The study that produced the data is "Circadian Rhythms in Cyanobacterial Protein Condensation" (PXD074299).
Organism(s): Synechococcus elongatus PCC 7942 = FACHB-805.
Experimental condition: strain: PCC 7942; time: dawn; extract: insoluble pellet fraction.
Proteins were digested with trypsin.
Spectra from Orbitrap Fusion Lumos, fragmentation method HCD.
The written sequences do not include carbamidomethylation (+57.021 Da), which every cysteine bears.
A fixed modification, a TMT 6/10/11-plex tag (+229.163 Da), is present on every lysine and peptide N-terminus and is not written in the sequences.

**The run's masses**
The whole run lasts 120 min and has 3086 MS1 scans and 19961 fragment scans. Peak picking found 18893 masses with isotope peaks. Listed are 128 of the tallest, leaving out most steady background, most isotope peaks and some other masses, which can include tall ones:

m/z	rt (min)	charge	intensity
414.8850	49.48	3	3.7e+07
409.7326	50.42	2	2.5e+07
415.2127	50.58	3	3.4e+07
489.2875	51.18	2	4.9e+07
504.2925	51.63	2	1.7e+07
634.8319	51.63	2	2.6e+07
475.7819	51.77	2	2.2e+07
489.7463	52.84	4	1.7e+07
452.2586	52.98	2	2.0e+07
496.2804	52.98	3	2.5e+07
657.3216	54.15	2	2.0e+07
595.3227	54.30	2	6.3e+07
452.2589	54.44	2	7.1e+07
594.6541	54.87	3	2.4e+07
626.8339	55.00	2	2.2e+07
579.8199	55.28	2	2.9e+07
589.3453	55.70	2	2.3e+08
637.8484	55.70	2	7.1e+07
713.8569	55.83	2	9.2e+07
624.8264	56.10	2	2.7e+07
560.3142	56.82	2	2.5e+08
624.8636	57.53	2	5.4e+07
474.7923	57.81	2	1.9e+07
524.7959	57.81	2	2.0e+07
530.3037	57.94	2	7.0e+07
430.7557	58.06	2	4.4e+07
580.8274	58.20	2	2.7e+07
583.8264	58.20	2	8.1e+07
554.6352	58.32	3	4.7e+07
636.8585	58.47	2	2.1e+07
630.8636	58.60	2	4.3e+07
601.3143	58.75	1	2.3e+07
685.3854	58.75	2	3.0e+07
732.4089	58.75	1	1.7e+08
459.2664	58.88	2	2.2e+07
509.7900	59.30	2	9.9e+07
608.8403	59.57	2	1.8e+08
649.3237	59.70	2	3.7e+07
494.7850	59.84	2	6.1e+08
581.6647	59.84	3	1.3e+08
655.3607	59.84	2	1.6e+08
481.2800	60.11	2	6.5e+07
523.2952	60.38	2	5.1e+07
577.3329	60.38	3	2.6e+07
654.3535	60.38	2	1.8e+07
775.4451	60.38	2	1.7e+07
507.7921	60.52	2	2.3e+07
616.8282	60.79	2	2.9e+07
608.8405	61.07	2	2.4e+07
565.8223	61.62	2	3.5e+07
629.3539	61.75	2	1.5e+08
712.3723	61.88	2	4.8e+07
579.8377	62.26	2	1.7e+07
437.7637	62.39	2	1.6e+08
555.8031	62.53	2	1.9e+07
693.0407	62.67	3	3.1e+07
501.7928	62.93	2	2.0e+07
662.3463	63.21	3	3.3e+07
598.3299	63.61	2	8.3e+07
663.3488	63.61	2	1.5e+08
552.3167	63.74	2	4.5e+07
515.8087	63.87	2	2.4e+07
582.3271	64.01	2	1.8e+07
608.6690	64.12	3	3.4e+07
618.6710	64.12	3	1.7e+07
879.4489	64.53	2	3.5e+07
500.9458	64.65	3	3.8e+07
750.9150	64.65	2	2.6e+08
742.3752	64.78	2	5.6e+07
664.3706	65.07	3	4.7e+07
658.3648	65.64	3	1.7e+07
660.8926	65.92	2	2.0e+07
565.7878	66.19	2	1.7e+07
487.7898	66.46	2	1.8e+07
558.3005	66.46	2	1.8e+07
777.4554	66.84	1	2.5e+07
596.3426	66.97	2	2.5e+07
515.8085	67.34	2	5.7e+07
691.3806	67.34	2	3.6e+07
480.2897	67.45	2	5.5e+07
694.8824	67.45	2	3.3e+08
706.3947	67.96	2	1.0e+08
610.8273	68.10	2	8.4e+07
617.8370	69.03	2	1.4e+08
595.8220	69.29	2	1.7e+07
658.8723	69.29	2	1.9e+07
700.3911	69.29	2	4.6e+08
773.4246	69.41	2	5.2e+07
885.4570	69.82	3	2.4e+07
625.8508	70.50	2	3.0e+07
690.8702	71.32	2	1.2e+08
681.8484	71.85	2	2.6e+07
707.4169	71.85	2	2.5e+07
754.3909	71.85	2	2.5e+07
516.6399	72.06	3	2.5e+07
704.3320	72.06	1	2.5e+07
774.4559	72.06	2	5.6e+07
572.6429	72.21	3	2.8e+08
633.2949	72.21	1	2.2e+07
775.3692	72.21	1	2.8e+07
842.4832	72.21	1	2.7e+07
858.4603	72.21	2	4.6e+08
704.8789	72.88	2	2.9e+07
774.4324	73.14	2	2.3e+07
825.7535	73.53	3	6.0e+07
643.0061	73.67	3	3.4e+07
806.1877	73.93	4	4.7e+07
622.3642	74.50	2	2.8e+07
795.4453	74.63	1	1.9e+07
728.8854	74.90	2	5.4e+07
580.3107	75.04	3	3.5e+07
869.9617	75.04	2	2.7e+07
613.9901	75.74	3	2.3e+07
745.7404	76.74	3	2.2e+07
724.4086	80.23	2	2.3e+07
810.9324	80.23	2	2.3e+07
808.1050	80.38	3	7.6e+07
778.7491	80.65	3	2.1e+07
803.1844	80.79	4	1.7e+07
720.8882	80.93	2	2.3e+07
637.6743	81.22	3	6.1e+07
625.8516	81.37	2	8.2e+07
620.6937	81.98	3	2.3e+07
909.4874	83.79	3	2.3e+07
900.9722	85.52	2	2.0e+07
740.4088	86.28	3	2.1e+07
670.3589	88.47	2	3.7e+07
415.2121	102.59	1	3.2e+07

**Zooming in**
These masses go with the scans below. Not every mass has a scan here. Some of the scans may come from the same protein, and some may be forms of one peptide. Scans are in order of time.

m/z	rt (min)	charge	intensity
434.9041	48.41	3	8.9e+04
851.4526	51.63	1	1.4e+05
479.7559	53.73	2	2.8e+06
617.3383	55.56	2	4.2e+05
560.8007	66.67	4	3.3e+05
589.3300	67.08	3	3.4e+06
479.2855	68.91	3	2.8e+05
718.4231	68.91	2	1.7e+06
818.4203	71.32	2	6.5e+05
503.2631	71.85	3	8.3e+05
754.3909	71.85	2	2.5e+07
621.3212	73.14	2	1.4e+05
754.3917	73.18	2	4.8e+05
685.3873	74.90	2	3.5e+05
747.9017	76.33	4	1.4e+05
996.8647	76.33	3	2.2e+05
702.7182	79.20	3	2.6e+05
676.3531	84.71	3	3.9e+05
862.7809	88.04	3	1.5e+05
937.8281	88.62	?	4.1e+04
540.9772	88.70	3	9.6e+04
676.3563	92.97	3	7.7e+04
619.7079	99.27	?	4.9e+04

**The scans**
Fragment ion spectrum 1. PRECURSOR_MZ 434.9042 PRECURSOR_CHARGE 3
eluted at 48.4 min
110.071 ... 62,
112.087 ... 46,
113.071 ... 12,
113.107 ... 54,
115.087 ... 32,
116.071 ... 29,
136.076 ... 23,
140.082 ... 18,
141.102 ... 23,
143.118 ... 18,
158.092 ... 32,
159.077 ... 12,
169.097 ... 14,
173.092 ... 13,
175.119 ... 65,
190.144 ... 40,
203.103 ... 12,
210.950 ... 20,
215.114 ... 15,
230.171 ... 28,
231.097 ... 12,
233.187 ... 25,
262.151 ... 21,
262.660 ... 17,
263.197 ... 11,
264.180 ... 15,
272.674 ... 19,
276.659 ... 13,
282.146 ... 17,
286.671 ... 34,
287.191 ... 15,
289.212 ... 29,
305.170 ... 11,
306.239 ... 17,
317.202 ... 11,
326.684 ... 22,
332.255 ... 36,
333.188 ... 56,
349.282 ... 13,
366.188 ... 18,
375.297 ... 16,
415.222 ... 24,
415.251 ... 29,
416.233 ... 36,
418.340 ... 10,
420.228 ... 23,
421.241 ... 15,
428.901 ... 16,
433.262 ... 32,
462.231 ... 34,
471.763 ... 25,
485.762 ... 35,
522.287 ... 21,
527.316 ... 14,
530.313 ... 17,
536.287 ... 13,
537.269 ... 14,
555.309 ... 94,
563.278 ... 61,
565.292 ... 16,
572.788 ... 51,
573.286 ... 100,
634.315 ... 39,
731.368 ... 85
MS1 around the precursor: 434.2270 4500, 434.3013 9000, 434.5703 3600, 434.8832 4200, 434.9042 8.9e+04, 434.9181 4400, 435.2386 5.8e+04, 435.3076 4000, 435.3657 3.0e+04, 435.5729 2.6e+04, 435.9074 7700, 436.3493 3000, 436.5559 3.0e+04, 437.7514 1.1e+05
Fragment annotation:
- 112.09: imm(R-NH3)
- 158.09: y1-NH3
- 175.12: y1
- 215.11: y2-NH3
- 230.17: cleaved tag
- 282.15: y5^2
- 286.67: b3^2
- 287.19: b1
- 326.68: b4-NH3^2
- 333.19: y3
- 366.19: y7^2
- 416.23: b2
- 421.24: b6^2
- 428.90: parent-H2O^3
- 462.23: y4
- 485.76: b7^2
- 536.29: b8^2
- 555.31: b3-NH3
- 563.28: y5
- 634.32: y6
- 731.37: y7
Assignment: GERPATETGR, probability 99%

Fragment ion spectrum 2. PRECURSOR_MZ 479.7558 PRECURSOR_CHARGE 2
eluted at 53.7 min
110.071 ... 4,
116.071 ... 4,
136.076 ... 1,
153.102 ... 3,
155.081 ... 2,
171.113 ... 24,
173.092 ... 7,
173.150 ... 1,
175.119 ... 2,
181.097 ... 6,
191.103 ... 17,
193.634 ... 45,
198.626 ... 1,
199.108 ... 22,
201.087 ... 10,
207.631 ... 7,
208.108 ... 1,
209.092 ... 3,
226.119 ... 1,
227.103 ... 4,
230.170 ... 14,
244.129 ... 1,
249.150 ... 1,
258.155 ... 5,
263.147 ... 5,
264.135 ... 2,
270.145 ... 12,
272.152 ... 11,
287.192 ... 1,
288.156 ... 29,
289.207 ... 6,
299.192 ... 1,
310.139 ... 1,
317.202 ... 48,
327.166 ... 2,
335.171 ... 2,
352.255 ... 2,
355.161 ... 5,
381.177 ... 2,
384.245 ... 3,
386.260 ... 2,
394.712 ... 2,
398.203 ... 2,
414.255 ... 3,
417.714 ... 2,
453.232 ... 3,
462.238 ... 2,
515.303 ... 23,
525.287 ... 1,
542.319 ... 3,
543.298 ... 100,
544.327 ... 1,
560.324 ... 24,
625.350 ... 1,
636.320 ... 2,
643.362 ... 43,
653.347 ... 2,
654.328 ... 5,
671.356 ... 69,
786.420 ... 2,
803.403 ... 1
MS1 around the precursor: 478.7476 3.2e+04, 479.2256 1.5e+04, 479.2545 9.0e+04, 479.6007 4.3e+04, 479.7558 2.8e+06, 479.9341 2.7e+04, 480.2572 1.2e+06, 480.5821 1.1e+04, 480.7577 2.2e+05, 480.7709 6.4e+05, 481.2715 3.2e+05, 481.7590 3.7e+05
Fragment annotation:
- 171.11: internal-PT-CO
- 173.09: y2-H2O
- 181.10: internal-PT-H2O
- 191.10: y2
- 199.11: internal-PT
- 209.09: internal-PE-H2O
- 226.12: internal-QP
- 227.10: internal-PE
- 230.17: cleaved tag
- 270.15: y3-H2O
- 288.16: y3
- 289.21: a1
- 317.20: b1
- 327.17: internal-QPT
- 355.16: internal-PEQ
- 386.26: a2
- 398.20: y4-H2O
- 414.26: b2
- 515.30: a3
- 525.29: b3-H2O
- 543.30: b3
- 643.36: a4
- 653.35: b4-H2O
- 654.33: b4-NH3
- 671.36: b4
Assignment: SPEQPTA, probability 95%

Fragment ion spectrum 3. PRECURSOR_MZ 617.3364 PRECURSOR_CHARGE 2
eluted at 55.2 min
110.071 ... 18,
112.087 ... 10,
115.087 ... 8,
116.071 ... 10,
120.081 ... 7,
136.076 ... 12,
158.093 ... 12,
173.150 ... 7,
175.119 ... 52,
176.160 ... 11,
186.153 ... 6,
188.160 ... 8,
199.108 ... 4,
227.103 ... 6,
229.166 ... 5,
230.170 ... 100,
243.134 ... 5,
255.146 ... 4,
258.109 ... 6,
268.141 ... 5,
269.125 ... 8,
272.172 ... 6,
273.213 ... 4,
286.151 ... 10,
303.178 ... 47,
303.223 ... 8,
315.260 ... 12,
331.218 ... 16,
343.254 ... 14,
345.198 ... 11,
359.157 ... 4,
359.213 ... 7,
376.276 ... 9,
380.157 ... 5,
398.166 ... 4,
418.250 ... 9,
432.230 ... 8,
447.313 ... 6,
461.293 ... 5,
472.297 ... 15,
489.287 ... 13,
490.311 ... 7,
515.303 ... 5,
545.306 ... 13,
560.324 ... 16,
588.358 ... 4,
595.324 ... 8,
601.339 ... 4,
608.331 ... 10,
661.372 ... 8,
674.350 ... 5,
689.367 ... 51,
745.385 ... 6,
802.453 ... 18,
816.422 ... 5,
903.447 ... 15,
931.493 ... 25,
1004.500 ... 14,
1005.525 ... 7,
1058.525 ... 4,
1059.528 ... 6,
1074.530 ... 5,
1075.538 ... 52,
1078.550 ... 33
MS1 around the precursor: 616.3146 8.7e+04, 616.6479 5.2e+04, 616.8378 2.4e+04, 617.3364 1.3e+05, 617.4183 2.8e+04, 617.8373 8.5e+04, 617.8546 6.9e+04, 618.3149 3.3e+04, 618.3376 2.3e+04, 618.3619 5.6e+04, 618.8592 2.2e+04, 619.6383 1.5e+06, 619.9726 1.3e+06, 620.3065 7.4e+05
Fragment annotation:
- 112.09: imm(R-NH3)
- 158.09: y1-NH3
- 175.12: y1
- 230.17: cleaved tag
- 243.13: internal-EI
- 258.11: internal-EQ
- 286.15: y2-NH3
- 303.18: y2
- 303.22: a1
- 331.22: b1
- 359.16: internal-SAAE
- 418.25: b2
- 461.29: a3
- 489.29: b3
- 545.31: y4
- 560.32: b4
- 608.33: parent-H2O^2
- 661.37: a5
- 674.35: y5
- 689.37: b5
- 745.39: y6
- 802.45: b6
- 816.42: y7
- 903.45: y8
- 931.49: b7
Assignment: TSAAEIEQR, probability 99%

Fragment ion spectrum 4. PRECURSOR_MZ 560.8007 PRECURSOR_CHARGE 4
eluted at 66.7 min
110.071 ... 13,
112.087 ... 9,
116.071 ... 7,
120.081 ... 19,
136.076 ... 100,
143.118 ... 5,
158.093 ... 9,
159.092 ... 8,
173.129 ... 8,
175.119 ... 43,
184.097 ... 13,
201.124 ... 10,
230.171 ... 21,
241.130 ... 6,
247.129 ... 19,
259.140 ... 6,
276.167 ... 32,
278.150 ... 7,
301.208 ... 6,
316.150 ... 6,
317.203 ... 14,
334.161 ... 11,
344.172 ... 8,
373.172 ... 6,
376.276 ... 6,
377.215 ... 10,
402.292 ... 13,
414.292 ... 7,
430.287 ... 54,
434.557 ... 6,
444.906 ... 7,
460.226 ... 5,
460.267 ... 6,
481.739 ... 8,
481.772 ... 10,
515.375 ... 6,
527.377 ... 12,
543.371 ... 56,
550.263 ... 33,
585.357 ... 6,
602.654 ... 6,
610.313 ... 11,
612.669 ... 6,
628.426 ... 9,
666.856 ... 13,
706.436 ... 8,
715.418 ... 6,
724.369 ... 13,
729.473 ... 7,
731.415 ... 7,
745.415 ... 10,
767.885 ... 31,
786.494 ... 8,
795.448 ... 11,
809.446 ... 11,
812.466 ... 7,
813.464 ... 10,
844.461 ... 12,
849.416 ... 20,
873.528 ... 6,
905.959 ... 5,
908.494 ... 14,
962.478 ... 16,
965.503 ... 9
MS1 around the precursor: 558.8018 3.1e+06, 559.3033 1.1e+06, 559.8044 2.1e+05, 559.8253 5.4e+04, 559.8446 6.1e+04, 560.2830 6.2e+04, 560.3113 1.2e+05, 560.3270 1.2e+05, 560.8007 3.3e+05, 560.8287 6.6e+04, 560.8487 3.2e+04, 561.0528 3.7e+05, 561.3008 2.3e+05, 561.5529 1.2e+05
Fragment annotation: none made
Assignment: no peptide assigned

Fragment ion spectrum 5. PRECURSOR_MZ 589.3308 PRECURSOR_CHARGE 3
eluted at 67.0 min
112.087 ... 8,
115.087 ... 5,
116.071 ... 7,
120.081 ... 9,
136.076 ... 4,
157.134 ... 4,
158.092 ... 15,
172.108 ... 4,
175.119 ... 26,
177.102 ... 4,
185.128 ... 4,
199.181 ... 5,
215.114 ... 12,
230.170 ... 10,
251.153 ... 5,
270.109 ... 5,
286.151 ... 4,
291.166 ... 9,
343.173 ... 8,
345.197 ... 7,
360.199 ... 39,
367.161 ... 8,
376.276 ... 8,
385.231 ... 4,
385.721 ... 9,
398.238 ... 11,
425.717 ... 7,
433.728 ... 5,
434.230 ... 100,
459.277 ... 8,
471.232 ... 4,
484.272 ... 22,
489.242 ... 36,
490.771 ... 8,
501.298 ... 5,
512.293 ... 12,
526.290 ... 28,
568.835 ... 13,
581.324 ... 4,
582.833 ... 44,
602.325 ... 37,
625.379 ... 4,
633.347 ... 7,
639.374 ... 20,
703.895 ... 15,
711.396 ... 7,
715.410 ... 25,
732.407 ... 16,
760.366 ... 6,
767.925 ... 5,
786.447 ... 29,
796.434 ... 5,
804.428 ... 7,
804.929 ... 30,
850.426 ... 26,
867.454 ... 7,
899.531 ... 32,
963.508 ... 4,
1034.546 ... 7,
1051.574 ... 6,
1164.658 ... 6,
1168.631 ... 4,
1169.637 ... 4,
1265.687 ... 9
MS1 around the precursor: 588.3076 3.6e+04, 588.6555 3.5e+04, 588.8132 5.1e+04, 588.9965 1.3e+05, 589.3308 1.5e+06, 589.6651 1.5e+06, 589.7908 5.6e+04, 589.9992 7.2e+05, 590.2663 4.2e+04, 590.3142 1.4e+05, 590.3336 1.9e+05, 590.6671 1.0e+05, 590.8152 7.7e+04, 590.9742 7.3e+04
Fragment annotation:
- 112.09: imm(R-NH3)
- 157.13: internal-IA-CO
- 158.09: y1-NH3
- 175.12: y1
- 185.13: internal-IA
- 215.11: y2-NH3
- 230.17: cleaved tag
- 251.15: b2^2
- 270.11: internal-PGD
- 286.15: y3-NH3
- 291.17: b3-NH3^2
- 343.17: y4-NH3
- 345.20: b1
- 360.20: y4
- 367.16: internal-PPGD
- 425.72: b6-NH3^2
- 434.23: b6^2
- 471.23: y5-H2O
- 484.27: b2-NH3
- 489.24: y5
- 490.77: b7^2
- 501.30: b2
- 526.29: b8^2
- 581.32: b3-NH3
- 582.83: b9^2
- 602.33: y6
- 633.35: y13^2
- 639.37: b10^2
- 703.90: b11^2
- 711.40: y14^2
- 715.41: y7
- 732.41: b12^2
- 767.93: b13^2
- 786.45: y8
- 796.43: b14^2
- 850.43: b6-NH3
- 867.45: b6
- 899.53: y9
- 963.51: b7-NH3
- 1034.55: b8-NH3
- 1051.57: b8
- 1164.66: b9
- 1168.63: y12
- 1169.64: y12 13C
- 1265.69: y13
Assignment: DRPPGDIALIEGAGR, probability 99%

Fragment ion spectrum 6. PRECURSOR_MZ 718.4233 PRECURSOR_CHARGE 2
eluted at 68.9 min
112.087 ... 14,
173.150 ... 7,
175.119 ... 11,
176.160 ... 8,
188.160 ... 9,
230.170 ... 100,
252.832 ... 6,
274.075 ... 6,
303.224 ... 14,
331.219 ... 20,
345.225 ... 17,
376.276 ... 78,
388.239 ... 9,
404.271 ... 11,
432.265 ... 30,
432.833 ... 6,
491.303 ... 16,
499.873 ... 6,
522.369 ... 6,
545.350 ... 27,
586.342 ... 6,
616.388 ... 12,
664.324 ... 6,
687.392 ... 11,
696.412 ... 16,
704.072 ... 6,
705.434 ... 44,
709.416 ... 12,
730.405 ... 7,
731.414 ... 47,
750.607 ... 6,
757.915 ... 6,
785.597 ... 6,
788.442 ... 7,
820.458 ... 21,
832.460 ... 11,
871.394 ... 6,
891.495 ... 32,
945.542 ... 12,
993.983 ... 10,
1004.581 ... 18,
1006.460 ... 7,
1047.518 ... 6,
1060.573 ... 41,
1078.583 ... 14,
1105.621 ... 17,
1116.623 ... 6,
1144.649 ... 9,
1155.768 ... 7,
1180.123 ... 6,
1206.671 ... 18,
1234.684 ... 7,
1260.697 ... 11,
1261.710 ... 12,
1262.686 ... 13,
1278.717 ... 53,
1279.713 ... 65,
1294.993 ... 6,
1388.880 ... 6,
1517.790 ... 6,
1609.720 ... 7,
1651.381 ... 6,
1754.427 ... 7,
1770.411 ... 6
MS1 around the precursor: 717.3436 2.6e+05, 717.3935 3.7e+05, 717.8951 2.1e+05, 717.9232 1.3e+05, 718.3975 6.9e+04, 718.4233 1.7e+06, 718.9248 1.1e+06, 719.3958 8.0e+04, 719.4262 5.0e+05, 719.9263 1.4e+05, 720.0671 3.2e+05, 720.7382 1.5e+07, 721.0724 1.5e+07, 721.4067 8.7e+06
Fragment annotation:
- 230.17: cleaved tag
- 303.22: a1
- 331.22: b1
- 376.28: y1
- 404.27: a2
- 432.27: b2
- 491.30: y2
- 545.35: b3
- 616.39: b4
- 705.43: y4
- 709.42: parent-H2O^2
- 731.41: b5
- 820.46: y5
- 832.46: b6
- 891.50: y6
- 945.54: b7
- 1004.58: y7
- 1060.57: b8
- 1105.62: y8
Assignment: TTLAN[Deamidated]TLDK, probability 99%

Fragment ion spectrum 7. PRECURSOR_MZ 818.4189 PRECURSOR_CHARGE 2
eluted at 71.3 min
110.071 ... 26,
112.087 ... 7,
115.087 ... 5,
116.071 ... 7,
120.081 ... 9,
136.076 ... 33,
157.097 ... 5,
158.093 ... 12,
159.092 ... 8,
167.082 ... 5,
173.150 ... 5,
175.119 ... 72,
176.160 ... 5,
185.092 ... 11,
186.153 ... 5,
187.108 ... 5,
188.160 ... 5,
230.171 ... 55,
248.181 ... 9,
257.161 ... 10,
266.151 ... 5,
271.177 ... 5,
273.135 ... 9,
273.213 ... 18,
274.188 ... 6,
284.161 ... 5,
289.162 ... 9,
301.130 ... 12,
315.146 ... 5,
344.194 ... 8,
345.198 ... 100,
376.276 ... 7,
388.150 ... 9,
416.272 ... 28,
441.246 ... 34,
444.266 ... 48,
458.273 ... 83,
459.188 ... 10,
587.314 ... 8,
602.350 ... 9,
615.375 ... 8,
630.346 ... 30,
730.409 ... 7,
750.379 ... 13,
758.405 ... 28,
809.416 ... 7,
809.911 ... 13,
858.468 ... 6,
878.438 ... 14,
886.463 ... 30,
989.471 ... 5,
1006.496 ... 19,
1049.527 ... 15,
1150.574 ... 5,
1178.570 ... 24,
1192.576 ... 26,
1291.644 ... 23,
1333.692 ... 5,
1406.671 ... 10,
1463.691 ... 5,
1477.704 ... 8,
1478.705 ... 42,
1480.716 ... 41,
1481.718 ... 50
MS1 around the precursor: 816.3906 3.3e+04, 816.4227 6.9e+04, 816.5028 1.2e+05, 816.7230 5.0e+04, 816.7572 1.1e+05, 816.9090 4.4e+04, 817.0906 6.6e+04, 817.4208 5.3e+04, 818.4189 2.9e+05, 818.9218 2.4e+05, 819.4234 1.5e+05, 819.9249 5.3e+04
Fragment annotation:
- 112.09: imm(R-NH3)
- 136.08: imm(Y)
- 157.10: internal-PS-CO
- 158.09: y1-NH3
- 159.09: imm(W)
- 167.08: internal-PS-H2O
- 175.12: y1
- 185.09: internal-PS
- 187.11: internal-SV
- 230.17: cleaved tag
- 257.16: y2-NH3
- 266.15: internal-PSV-H2O
- 274.19: y2
- 284.16: internal-PSV
- 315.15: internal-WQ
- 344.19: y3-NH3
- 345.20: b1
- 416.27: a2
- 441.25: y4-NH3
- 444.27: b2
- 458.27: y4
- 587.31: y5
- 602.35: a3
- 630.35: b3
- 730.41: a4
- 750.38: y6
- 758.41: b4
- 809.42: parent-H2O^2
- 809.91: parent-NH3^2
- 858.47: a5
- 878.44: y7
- 886.46: b5
- 989.47: y8-NH3
- 1006.50: y8
- 1049.53: b6
- 1150.57: a7
- 1178.57: b7
- 1192.58: y9
- 1291.64: y10
Assignment: DVWQQYEPSVR, probability 99%

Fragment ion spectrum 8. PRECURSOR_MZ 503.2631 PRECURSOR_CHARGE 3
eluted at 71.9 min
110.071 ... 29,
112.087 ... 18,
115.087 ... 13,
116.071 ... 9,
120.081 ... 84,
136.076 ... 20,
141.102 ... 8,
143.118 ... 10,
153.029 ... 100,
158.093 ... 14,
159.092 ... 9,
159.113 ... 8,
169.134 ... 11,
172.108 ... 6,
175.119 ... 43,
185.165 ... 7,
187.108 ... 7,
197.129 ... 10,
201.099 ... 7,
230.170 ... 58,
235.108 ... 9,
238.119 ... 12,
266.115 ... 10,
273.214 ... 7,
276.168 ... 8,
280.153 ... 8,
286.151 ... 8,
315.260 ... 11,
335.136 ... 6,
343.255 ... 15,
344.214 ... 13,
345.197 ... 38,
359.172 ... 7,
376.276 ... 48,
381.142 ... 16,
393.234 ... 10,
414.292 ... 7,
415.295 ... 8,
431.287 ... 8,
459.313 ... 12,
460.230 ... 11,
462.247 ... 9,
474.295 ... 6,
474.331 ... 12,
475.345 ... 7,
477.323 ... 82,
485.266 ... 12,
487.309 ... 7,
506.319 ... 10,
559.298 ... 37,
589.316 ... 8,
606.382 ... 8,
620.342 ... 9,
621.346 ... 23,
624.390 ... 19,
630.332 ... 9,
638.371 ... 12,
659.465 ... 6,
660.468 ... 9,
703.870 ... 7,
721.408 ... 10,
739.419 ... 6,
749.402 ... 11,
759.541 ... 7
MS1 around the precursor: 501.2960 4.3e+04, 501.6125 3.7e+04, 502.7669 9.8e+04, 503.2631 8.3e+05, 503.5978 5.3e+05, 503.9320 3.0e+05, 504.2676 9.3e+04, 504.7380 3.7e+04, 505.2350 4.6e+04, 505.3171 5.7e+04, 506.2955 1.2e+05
Fragment annotation:
- 112.09: imm(R-NH3)
- 136.08: imm(Y)
- 158.09: y1-NH3
- 159.09: imm(W)
- 175.12: y1
- 230.17: cleaved tag
- 276.17: y2
- 280.15: y4^2
- 393.23: b1
- 462.25: y3
- 506.32: b2
- 559.30: y4
- 621.35: b3
- 630.33: y5
- 721.41: a4
- 749.40: b4
Assignment: YLDQEAPWTR, probability 99%

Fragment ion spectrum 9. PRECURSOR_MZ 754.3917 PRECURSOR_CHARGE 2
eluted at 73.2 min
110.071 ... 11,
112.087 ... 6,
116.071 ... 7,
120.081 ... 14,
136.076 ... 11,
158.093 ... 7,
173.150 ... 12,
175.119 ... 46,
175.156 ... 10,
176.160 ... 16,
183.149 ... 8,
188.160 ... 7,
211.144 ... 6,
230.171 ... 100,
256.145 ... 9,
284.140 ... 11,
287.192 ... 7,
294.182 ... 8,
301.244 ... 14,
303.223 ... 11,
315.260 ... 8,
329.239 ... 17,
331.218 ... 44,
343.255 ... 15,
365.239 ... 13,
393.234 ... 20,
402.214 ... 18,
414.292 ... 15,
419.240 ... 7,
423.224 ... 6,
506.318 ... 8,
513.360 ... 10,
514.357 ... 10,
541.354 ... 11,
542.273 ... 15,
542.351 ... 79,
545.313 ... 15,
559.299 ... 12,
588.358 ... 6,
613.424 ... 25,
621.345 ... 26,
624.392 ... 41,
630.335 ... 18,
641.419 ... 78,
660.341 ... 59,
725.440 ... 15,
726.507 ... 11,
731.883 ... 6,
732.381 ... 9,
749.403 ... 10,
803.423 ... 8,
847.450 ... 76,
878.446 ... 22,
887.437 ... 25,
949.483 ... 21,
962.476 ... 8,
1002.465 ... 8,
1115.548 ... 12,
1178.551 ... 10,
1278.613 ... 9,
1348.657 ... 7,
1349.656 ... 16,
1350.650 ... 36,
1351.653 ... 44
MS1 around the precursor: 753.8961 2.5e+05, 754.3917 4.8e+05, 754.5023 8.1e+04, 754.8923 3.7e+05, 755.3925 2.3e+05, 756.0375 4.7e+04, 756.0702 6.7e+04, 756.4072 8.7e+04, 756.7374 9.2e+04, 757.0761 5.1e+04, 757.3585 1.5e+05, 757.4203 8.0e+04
The same neutral mass as scan 8, in a different charge state. Recurring here: that scan's b1, b2, b3, b4, y1, y4 and y5.
Fragment annotation:
- 112.09: imm(R-NH3)
- 136.08: imm(Y)
- 158.09: y1-NH3
- 175.12: y1
- 230.17: cleaved tag
- 365.24: a1
- 393.23: b1
- 506.32: b2
- 542.27: y4-NH3
- 559.30: y4
- 621.35: b3
- 630.34: y5
- 732.38: b4-NH3
- 749.40: b4
- 878.45: b5
- 887.44: y7
- 949.48: b6
- 1002.47: y8
- 1115.55: y9
Assignment: YLDQEAPWTR, probability 99%

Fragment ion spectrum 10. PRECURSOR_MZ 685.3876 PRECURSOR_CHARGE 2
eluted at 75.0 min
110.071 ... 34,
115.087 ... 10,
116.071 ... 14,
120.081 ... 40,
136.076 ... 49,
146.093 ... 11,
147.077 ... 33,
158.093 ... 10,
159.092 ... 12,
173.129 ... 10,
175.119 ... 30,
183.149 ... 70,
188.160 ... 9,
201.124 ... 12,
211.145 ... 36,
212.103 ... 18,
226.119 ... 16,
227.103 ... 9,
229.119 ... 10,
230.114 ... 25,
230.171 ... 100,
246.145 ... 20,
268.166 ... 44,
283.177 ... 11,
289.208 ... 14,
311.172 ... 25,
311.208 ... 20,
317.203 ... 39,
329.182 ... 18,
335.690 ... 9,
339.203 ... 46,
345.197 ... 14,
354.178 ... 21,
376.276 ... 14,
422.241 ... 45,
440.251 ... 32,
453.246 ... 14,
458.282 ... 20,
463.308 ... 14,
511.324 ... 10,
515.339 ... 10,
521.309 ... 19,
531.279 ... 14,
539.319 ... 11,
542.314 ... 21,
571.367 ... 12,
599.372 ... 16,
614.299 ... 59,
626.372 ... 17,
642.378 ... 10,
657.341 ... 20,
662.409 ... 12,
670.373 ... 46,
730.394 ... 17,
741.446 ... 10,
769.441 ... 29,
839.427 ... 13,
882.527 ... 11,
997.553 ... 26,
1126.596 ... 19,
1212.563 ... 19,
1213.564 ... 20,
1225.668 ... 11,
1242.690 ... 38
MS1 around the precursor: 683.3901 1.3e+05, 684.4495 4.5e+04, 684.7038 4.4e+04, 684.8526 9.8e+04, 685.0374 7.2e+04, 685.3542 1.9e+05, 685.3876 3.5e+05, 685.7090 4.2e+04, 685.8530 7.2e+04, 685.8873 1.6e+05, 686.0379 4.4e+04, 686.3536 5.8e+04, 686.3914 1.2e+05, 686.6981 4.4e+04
Fragment annotation: none made
Assignment: unassigned

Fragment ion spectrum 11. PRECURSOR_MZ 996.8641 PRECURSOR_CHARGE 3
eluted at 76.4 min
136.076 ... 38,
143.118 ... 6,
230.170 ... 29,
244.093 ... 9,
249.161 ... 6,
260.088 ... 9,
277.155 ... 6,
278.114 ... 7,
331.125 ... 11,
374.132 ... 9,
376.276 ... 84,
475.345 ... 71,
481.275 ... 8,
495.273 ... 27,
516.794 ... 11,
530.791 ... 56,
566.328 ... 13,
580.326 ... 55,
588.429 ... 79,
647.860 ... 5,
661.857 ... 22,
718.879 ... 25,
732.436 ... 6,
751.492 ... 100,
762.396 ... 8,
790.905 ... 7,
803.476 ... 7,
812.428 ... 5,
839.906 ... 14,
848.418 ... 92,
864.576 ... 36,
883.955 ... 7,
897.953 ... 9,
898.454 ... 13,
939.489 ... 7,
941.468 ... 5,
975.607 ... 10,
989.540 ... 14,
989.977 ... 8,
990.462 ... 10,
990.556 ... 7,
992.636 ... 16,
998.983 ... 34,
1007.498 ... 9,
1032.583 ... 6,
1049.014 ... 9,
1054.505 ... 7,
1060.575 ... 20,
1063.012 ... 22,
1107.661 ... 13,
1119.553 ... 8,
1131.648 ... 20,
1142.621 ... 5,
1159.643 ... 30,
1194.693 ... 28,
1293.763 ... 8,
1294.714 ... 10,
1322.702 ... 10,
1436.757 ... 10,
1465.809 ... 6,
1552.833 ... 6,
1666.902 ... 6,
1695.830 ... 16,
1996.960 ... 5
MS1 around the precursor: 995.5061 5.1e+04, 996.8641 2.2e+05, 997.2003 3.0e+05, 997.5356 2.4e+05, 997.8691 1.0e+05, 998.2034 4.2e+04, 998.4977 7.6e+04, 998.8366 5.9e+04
Fragment annotation:
- 136.08: imm(Y)
- 230.17: cleaved tag
- 244.09: internal-DQ
- 249.16: internal-LY-CO
- 260.09: internal-SGD
- 277.16: internal-LY
- 278.11: internal-YN
- 331.13: internal-SDQ
- 374.13: internal-NSGD
- 376.28: y1
- 475.35: y2
- 495.27: b7^2
- 530.79: b8^2
- 580.33: b9^2
- 588.43: y3
- 661.86: b10^2
- 718.88: b11^2
- 732.44: b4
- 751.49: y4
- 762.40: b12^2
- 790.91: b13^2
- 803.48: b5
- 839.91: b14-NH3^2
- 848.42: b14^2
- 864.58: y5
- 897.95: b15^2
- 898.45: b15^2 13C
- 941.47: b16^2
- 975.61: y6-NH3
- 989.54: b7
- 989.98: b17-H2O^2
- 990.46: b17-NH3^2
- 990.56: b7 13C
- 992.64: y6
- 998.98: b17^2
- 1032.58: a8
- 1054.51: b18-NH3^2
- 1060.58: b8
- 1063.01: b18^2
- 1107.66: y7
- 1119.55: b19^2
- 1131.65: a9
- 1142.62: b9-NH3
- 1159.64: b9
- 1194.69: y8
- 1293.76: y9
- 1294.71: a10
- 1322.70: b10
- 1436.76: b11
- 1465.81: y11
- 1552.83: y12
- 1695.83: b14
- 1996.96: b17
Assignment: RQFAAGEAVYNSGDVSDQLYLVK, probability 99%

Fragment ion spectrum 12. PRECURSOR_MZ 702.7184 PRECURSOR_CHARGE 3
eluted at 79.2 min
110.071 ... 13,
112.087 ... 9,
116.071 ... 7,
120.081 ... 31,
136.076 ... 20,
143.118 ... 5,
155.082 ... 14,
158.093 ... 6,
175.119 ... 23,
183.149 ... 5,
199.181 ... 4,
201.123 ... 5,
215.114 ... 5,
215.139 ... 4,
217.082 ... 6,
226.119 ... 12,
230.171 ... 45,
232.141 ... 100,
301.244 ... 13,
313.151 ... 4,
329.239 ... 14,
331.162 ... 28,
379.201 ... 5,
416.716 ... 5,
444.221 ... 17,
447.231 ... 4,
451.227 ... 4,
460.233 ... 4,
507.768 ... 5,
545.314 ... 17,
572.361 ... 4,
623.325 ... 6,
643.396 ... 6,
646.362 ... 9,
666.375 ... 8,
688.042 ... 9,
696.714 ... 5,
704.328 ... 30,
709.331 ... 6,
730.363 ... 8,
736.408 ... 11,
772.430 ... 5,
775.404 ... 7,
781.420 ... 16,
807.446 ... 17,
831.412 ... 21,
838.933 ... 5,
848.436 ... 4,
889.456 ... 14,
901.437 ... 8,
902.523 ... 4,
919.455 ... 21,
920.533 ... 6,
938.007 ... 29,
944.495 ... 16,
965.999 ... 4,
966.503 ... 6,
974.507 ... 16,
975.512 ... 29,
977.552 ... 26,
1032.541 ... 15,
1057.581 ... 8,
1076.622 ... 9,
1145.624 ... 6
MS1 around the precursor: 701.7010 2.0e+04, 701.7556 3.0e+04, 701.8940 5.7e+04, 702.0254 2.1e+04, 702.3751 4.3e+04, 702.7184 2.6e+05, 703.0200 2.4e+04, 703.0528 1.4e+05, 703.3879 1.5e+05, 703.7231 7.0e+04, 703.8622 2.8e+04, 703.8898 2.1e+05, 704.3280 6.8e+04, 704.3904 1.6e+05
Fragment annotation:
- 112.09: imm(R-NH3)
- 120.08: imm(F)
- 158.09: y1-NH3
- 175.12: y1
- 201.12: internal-SL
- 215.11: y2-NH3
- 215.14: internal-LT
- 217.08: internal-TD
- 230.17: cleaved tag
- 232.14: y2
- 301.24: a1
- 329.24: b1
- 444.22: y4
- 545.31: b3
- 646.36: b4
- 666.38: y12^2
- 696.71: parent-H2O^3
- 730.36: y6-NH3
- 775.40: b5
- 781.42: y14^2
- 831.41: y7-NH3
- 838.93: y15^2
- 848.44: y7
- 889.46: y16^2
- 919.46: b7
- 938.01: b15^2
- 944.50: y8-NH3
- 1032.54: b8
- 1057.58: y9-NH3
- 1145.62: b9
Assignment: VTDTEGSLLLTFRPDGR, probability 99%
Probable second peptide in the scan: ALGTASEDFYICSLSSR (3+, m/z 702.69): b4 572.36, b5 643.40, y6 709.33, b8 974.51

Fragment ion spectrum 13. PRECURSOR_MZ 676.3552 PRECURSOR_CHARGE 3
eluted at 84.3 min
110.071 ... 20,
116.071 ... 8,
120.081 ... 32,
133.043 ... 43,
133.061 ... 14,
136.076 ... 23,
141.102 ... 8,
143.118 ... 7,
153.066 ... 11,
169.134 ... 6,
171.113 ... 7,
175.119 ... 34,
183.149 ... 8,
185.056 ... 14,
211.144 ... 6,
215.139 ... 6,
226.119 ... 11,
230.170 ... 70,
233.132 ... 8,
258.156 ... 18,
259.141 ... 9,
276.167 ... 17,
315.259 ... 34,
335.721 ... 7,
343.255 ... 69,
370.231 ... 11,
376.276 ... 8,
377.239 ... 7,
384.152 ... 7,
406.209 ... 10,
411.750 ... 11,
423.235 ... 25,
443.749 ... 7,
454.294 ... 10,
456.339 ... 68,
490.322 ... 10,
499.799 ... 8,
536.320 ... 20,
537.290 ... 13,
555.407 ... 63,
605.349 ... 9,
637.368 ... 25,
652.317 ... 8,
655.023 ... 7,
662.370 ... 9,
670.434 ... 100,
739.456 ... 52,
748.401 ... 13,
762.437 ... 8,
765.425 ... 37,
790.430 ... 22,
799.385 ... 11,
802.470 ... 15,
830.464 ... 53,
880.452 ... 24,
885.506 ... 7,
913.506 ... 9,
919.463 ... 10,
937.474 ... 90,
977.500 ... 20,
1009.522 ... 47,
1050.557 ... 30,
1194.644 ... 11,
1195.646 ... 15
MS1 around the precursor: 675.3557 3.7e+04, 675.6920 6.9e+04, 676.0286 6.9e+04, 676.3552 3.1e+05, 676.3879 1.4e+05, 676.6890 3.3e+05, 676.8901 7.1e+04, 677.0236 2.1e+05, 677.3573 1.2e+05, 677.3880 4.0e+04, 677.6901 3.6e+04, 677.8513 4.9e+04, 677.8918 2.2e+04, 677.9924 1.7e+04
Fragment annotation:
- 120.08: imm(F)
- 133.04: imm(C(cam))
- 143.12: internal-LG-CO
- 171.11: internal-LG
- 175.12: y1
- 215.14: internal-TL
- 230.17: cleaved tag
- 258.16: y2-H2O
- 259.14: y2-NH3
- 276.17: y2
- 315.26: a1
- 343.26: b1
- 406.21: y3-NH3
- 423.24: y3
- 456.34: b2
- 536.32: y4
- 555.41: b3
- 637.37: y5
- 655.02: parent-CH4SO^3
- 670.43: b4
- 748.40: y6-NH3
- 765.43: y6
- 802.47: a5
- 830.46: b5
- 880.45: y7
- 913.51: b6-CH4SO
- 919.46: y8-H2O
- 937.47: y8
- 977.50: b6
- 1050.56: y9
Assignment: LLVDCM[Oxidation]LGDQTLFTR, probability 99%

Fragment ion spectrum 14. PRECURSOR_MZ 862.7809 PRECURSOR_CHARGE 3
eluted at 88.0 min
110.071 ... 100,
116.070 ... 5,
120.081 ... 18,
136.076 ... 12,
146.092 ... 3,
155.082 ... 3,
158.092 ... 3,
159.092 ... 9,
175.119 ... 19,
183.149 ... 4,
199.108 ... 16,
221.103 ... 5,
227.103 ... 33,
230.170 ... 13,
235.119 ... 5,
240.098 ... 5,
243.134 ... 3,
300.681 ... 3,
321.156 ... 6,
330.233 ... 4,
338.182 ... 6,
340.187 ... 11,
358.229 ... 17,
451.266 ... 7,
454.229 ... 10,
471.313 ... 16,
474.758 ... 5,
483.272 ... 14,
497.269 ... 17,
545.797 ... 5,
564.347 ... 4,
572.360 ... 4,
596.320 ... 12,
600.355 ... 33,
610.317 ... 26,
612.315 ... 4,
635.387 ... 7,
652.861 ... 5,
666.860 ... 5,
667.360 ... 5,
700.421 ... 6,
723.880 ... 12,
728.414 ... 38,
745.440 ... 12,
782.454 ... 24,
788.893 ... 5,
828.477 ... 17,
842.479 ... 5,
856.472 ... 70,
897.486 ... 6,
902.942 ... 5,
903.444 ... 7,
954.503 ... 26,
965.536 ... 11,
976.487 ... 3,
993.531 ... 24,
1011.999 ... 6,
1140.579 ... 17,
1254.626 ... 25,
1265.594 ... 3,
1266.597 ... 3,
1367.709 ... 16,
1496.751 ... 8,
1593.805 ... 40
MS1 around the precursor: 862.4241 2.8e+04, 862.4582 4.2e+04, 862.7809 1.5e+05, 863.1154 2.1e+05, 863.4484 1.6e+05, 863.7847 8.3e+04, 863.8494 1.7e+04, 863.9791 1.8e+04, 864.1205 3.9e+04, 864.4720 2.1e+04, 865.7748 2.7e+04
Fragment annotation:
- 110.07: imm(H)
- 120.08: imm(F)
- 136.08: imm(Y)
- 158.09: y1-NH3
- 159.09: imm(W)
- 175.12: y1
- 199.11: internal-PE-CO
- 227.10: internal-PE
- 230.17: cleaved tag
- 235.12: internal-HP
- 243.13: internal-LE
- 321.16: y2-NH3
- 330.23: a1
- 338.18: y2
- 340.19: internal-PEL
- 358.23: b1
- 451.27: y3
- 454.23: internal-PELN
- 471.31: b2
- 497.27: b6^2
- 545.80: b7^2
- 564.35: y4
- 572.36: a3
- 600.36: b3
- 610.32: b8^2
- 635.39: y5
- 666.86: b9^2
- 667.36: b9^2 13C
- 700.42: a4
- 723.88: b10^2
- 728.41: b4
- 782.45: y6
- 788.89: y13-NH3^2
- 828.48: a5
- 856.47: b5
- 897.49: y7
- 902.94: b13^2
- 903.44: b13^2 13C
- 954.50: y8
- 965.54: a6
- 976.49: b14^2
- 993.53: b6
- 1012.00: b15^2
- 1140.58: y9
- 1254.63: y10
- 1367.71: y11
- 1496.75: y12
- 1593.81: y13
Assignment: QLEQQHPELNWGDFAILYR, probability 99%

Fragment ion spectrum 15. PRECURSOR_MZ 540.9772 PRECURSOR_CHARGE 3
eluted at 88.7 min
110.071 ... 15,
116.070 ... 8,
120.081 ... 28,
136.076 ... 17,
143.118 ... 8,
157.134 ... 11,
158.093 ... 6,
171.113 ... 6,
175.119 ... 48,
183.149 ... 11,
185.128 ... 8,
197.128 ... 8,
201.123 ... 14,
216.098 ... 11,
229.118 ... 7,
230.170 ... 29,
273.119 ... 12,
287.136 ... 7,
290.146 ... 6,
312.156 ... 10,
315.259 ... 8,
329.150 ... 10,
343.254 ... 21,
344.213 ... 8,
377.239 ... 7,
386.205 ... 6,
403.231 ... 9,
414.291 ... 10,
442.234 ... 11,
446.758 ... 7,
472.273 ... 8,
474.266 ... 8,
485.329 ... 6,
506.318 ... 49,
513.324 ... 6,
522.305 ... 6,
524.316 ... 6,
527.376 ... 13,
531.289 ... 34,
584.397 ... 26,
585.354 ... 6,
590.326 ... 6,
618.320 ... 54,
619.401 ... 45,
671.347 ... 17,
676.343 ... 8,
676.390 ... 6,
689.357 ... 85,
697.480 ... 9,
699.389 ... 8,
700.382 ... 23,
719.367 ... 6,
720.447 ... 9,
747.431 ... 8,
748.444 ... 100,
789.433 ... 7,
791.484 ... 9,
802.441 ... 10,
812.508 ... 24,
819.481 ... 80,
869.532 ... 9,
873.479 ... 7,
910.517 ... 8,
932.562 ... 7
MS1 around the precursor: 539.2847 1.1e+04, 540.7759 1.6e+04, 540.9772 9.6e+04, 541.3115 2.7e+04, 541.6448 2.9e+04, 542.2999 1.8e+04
Fragment annotation:
- 136.08: imm(Y)
- 157.13: internal-AI-CO
- 158.09: y1-NH3
- 175.12: y1
- 185.13: internal-AI
- 201.12: internal-LD-CO
- 216.10: internal-ASG
- 229.12: internal-LD
- 230.17: cleaved tag
- 273.12: y2-NH3
- 287.14: internal-ASGA
- 290.15: y2
- 315.26: a1
- 343.25: b1
- 386.21: y3-NH3
- 403.23: y3
- 474.27: y4
- 506.32: b2
- 531.29: y5
- 618.32: y6
- 619.40: b3
- 671.35: y7-H2O
- 689.36: y7
- 720.45: a4
- 748.44: b4
- 791.48: a5
- 802.44: y8
- 819.48: b5
- 873.48: y9
- 932.56: b6
Assignment: LYLEAIASGALDR, probability 99%

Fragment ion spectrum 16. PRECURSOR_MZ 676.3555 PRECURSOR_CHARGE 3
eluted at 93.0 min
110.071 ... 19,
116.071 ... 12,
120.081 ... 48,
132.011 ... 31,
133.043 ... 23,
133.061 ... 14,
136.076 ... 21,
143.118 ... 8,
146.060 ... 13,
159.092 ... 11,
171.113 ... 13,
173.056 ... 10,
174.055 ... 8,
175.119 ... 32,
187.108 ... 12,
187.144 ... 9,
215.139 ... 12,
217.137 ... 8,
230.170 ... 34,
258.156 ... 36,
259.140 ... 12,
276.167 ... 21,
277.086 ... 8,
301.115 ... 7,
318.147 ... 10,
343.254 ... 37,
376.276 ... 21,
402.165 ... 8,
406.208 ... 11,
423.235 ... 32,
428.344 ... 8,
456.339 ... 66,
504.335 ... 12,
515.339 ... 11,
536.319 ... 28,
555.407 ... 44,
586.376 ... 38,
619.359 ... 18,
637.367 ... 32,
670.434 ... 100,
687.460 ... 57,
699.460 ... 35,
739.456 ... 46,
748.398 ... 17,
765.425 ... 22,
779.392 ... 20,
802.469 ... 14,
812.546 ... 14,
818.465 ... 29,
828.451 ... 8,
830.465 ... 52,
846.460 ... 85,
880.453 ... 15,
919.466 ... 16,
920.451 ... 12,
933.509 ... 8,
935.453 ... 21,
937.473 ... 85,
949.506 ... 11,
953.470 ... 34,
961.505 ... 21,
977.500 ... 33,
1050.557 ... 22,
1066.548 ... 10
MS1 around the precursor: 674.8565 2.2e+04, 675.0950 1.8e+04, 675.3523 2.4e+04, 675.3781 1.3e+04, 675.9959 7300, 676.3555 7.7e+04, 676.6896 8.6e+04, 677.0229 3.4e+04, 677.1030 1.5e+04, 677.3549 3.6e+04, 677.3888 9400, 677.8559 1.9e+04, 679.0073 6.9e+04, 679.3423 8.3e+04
Same precursor as scan 13, but 9 min later. Recurring here: scan 13's y2, y3, y4, y5, y6, y7, y8 and y9.
Fragment annotation:
- 120.08: imm(F)
- 133.04: imm(C(cam))
- 143.12: internal-LG-CO
- 171.11: internal-LG
- 173.06: internal-GD
- 175.12: y1
- 187.14: internal-TL-CO
- 215.14: internal-TL
- 230.17: cleaved tag
- 258.16: y2-H2O
- 259.14: y2-NH3
- 276.17: y2
- 301.12: internal-GDQ
- 318.15: internal-M[Oxidation]LG
- 343.25: b1
- 402.17: internal-GDQT
- 406.21: y3-NH3
- 423.24: y3
- 428.34: a2
- 456.34: b2
- 536.32: y4
- 555.41: b3
- 619.36: y5-H2O
- 637.37: y5
- 670.43: b4
- 748.40: y6-NH3
- 765.43: y6
- 802.47: a5
- 830.47: b5
- 880.45: y7
- 919.47: y8-H2O
- 920.45: y8-NH3
- 937.47: y8
- 949.51: a6
- 977.50: b6
- 1050.56: y9
Assignment: LLVDCM[Oxidation]LGDQTLFTR, probability 99%

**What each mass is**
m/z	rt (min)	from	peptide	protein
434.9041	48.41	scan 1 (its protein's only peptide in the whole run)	GERPATETGR	CheW protein (Q31PH3) (rests on one peptide)
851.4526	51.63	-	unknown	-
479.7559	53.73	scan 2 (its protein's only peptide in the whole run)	SPEQPTA	UPF0033 domain-containing protein (Q31LG4) (rests on one peptide)
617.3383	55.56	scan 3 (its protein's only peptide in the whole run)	TSAAEIEQR	ATPase (Q31PP2) (rests on one peptide)
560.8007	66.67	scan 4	unknown	-
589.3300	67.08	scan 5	DRPPGDIALIEGAGR	DRTGG domain-containing protein (Q31PX6)
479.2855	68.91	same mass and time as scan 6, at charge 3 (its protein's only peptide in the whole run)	TTLAN[Deamidated]TLDK	trxA (rests on one peptide)
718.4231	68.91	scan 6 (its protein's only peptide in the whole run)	TTLAN[Deamidated]TLDK	trxA (rests on one peptide)
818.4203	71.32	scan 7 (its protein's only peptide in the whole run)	DVWQQYEPSVR	DUF4168 domain-containing protein (Q31R81) (rests on one peptide)
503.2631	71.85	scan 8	YLDQEAPWTR	metG
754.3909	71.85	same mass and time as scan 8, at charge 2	YLDQEAPWTR	metG
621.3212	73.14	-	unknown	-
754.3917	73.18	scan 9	YLDQEAPWTR	metG
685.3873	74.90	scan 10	unknown	-
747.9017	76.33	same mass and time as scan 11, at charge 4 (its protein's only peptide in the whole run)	RQFAAGEAVYNSGDVSDQLYLVK	Cyclic nucleotide-binding domain (cNMP-BD) protein (Q31RQ2) (rests on one peptide)
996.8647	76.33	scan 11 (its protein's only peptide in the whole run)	RQFAAGEAVYNSGDVSDQLYLVK	Cyclic nucleotide-binding domain (cNMP-BD) protein (Q31RQ2) (rests on one peptide)
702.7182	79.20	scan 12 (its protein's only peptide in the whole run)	VTDTEGSLLLTFRPDGR	Serine phosphatase (Q8GIR9) (rests on one peptide)
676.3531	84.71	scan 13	LLVDCM[Oxidation]LGDQTLFTR	zwf
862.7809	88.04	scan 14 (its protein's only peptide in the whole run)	QLEQQHPELNWGDFAILYR	ATP-dependent DNA helicase (Q31L71) (rests on one peptide)
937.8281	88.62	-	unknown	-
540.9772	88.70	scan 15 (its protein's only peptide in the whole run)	LYLEAIASGALDR	Glycosyl transferase (Q31KV2) (rests on one peptide)
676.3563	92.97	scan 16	LLVDCM[Oxidation]LGDQTLFTR	zwf
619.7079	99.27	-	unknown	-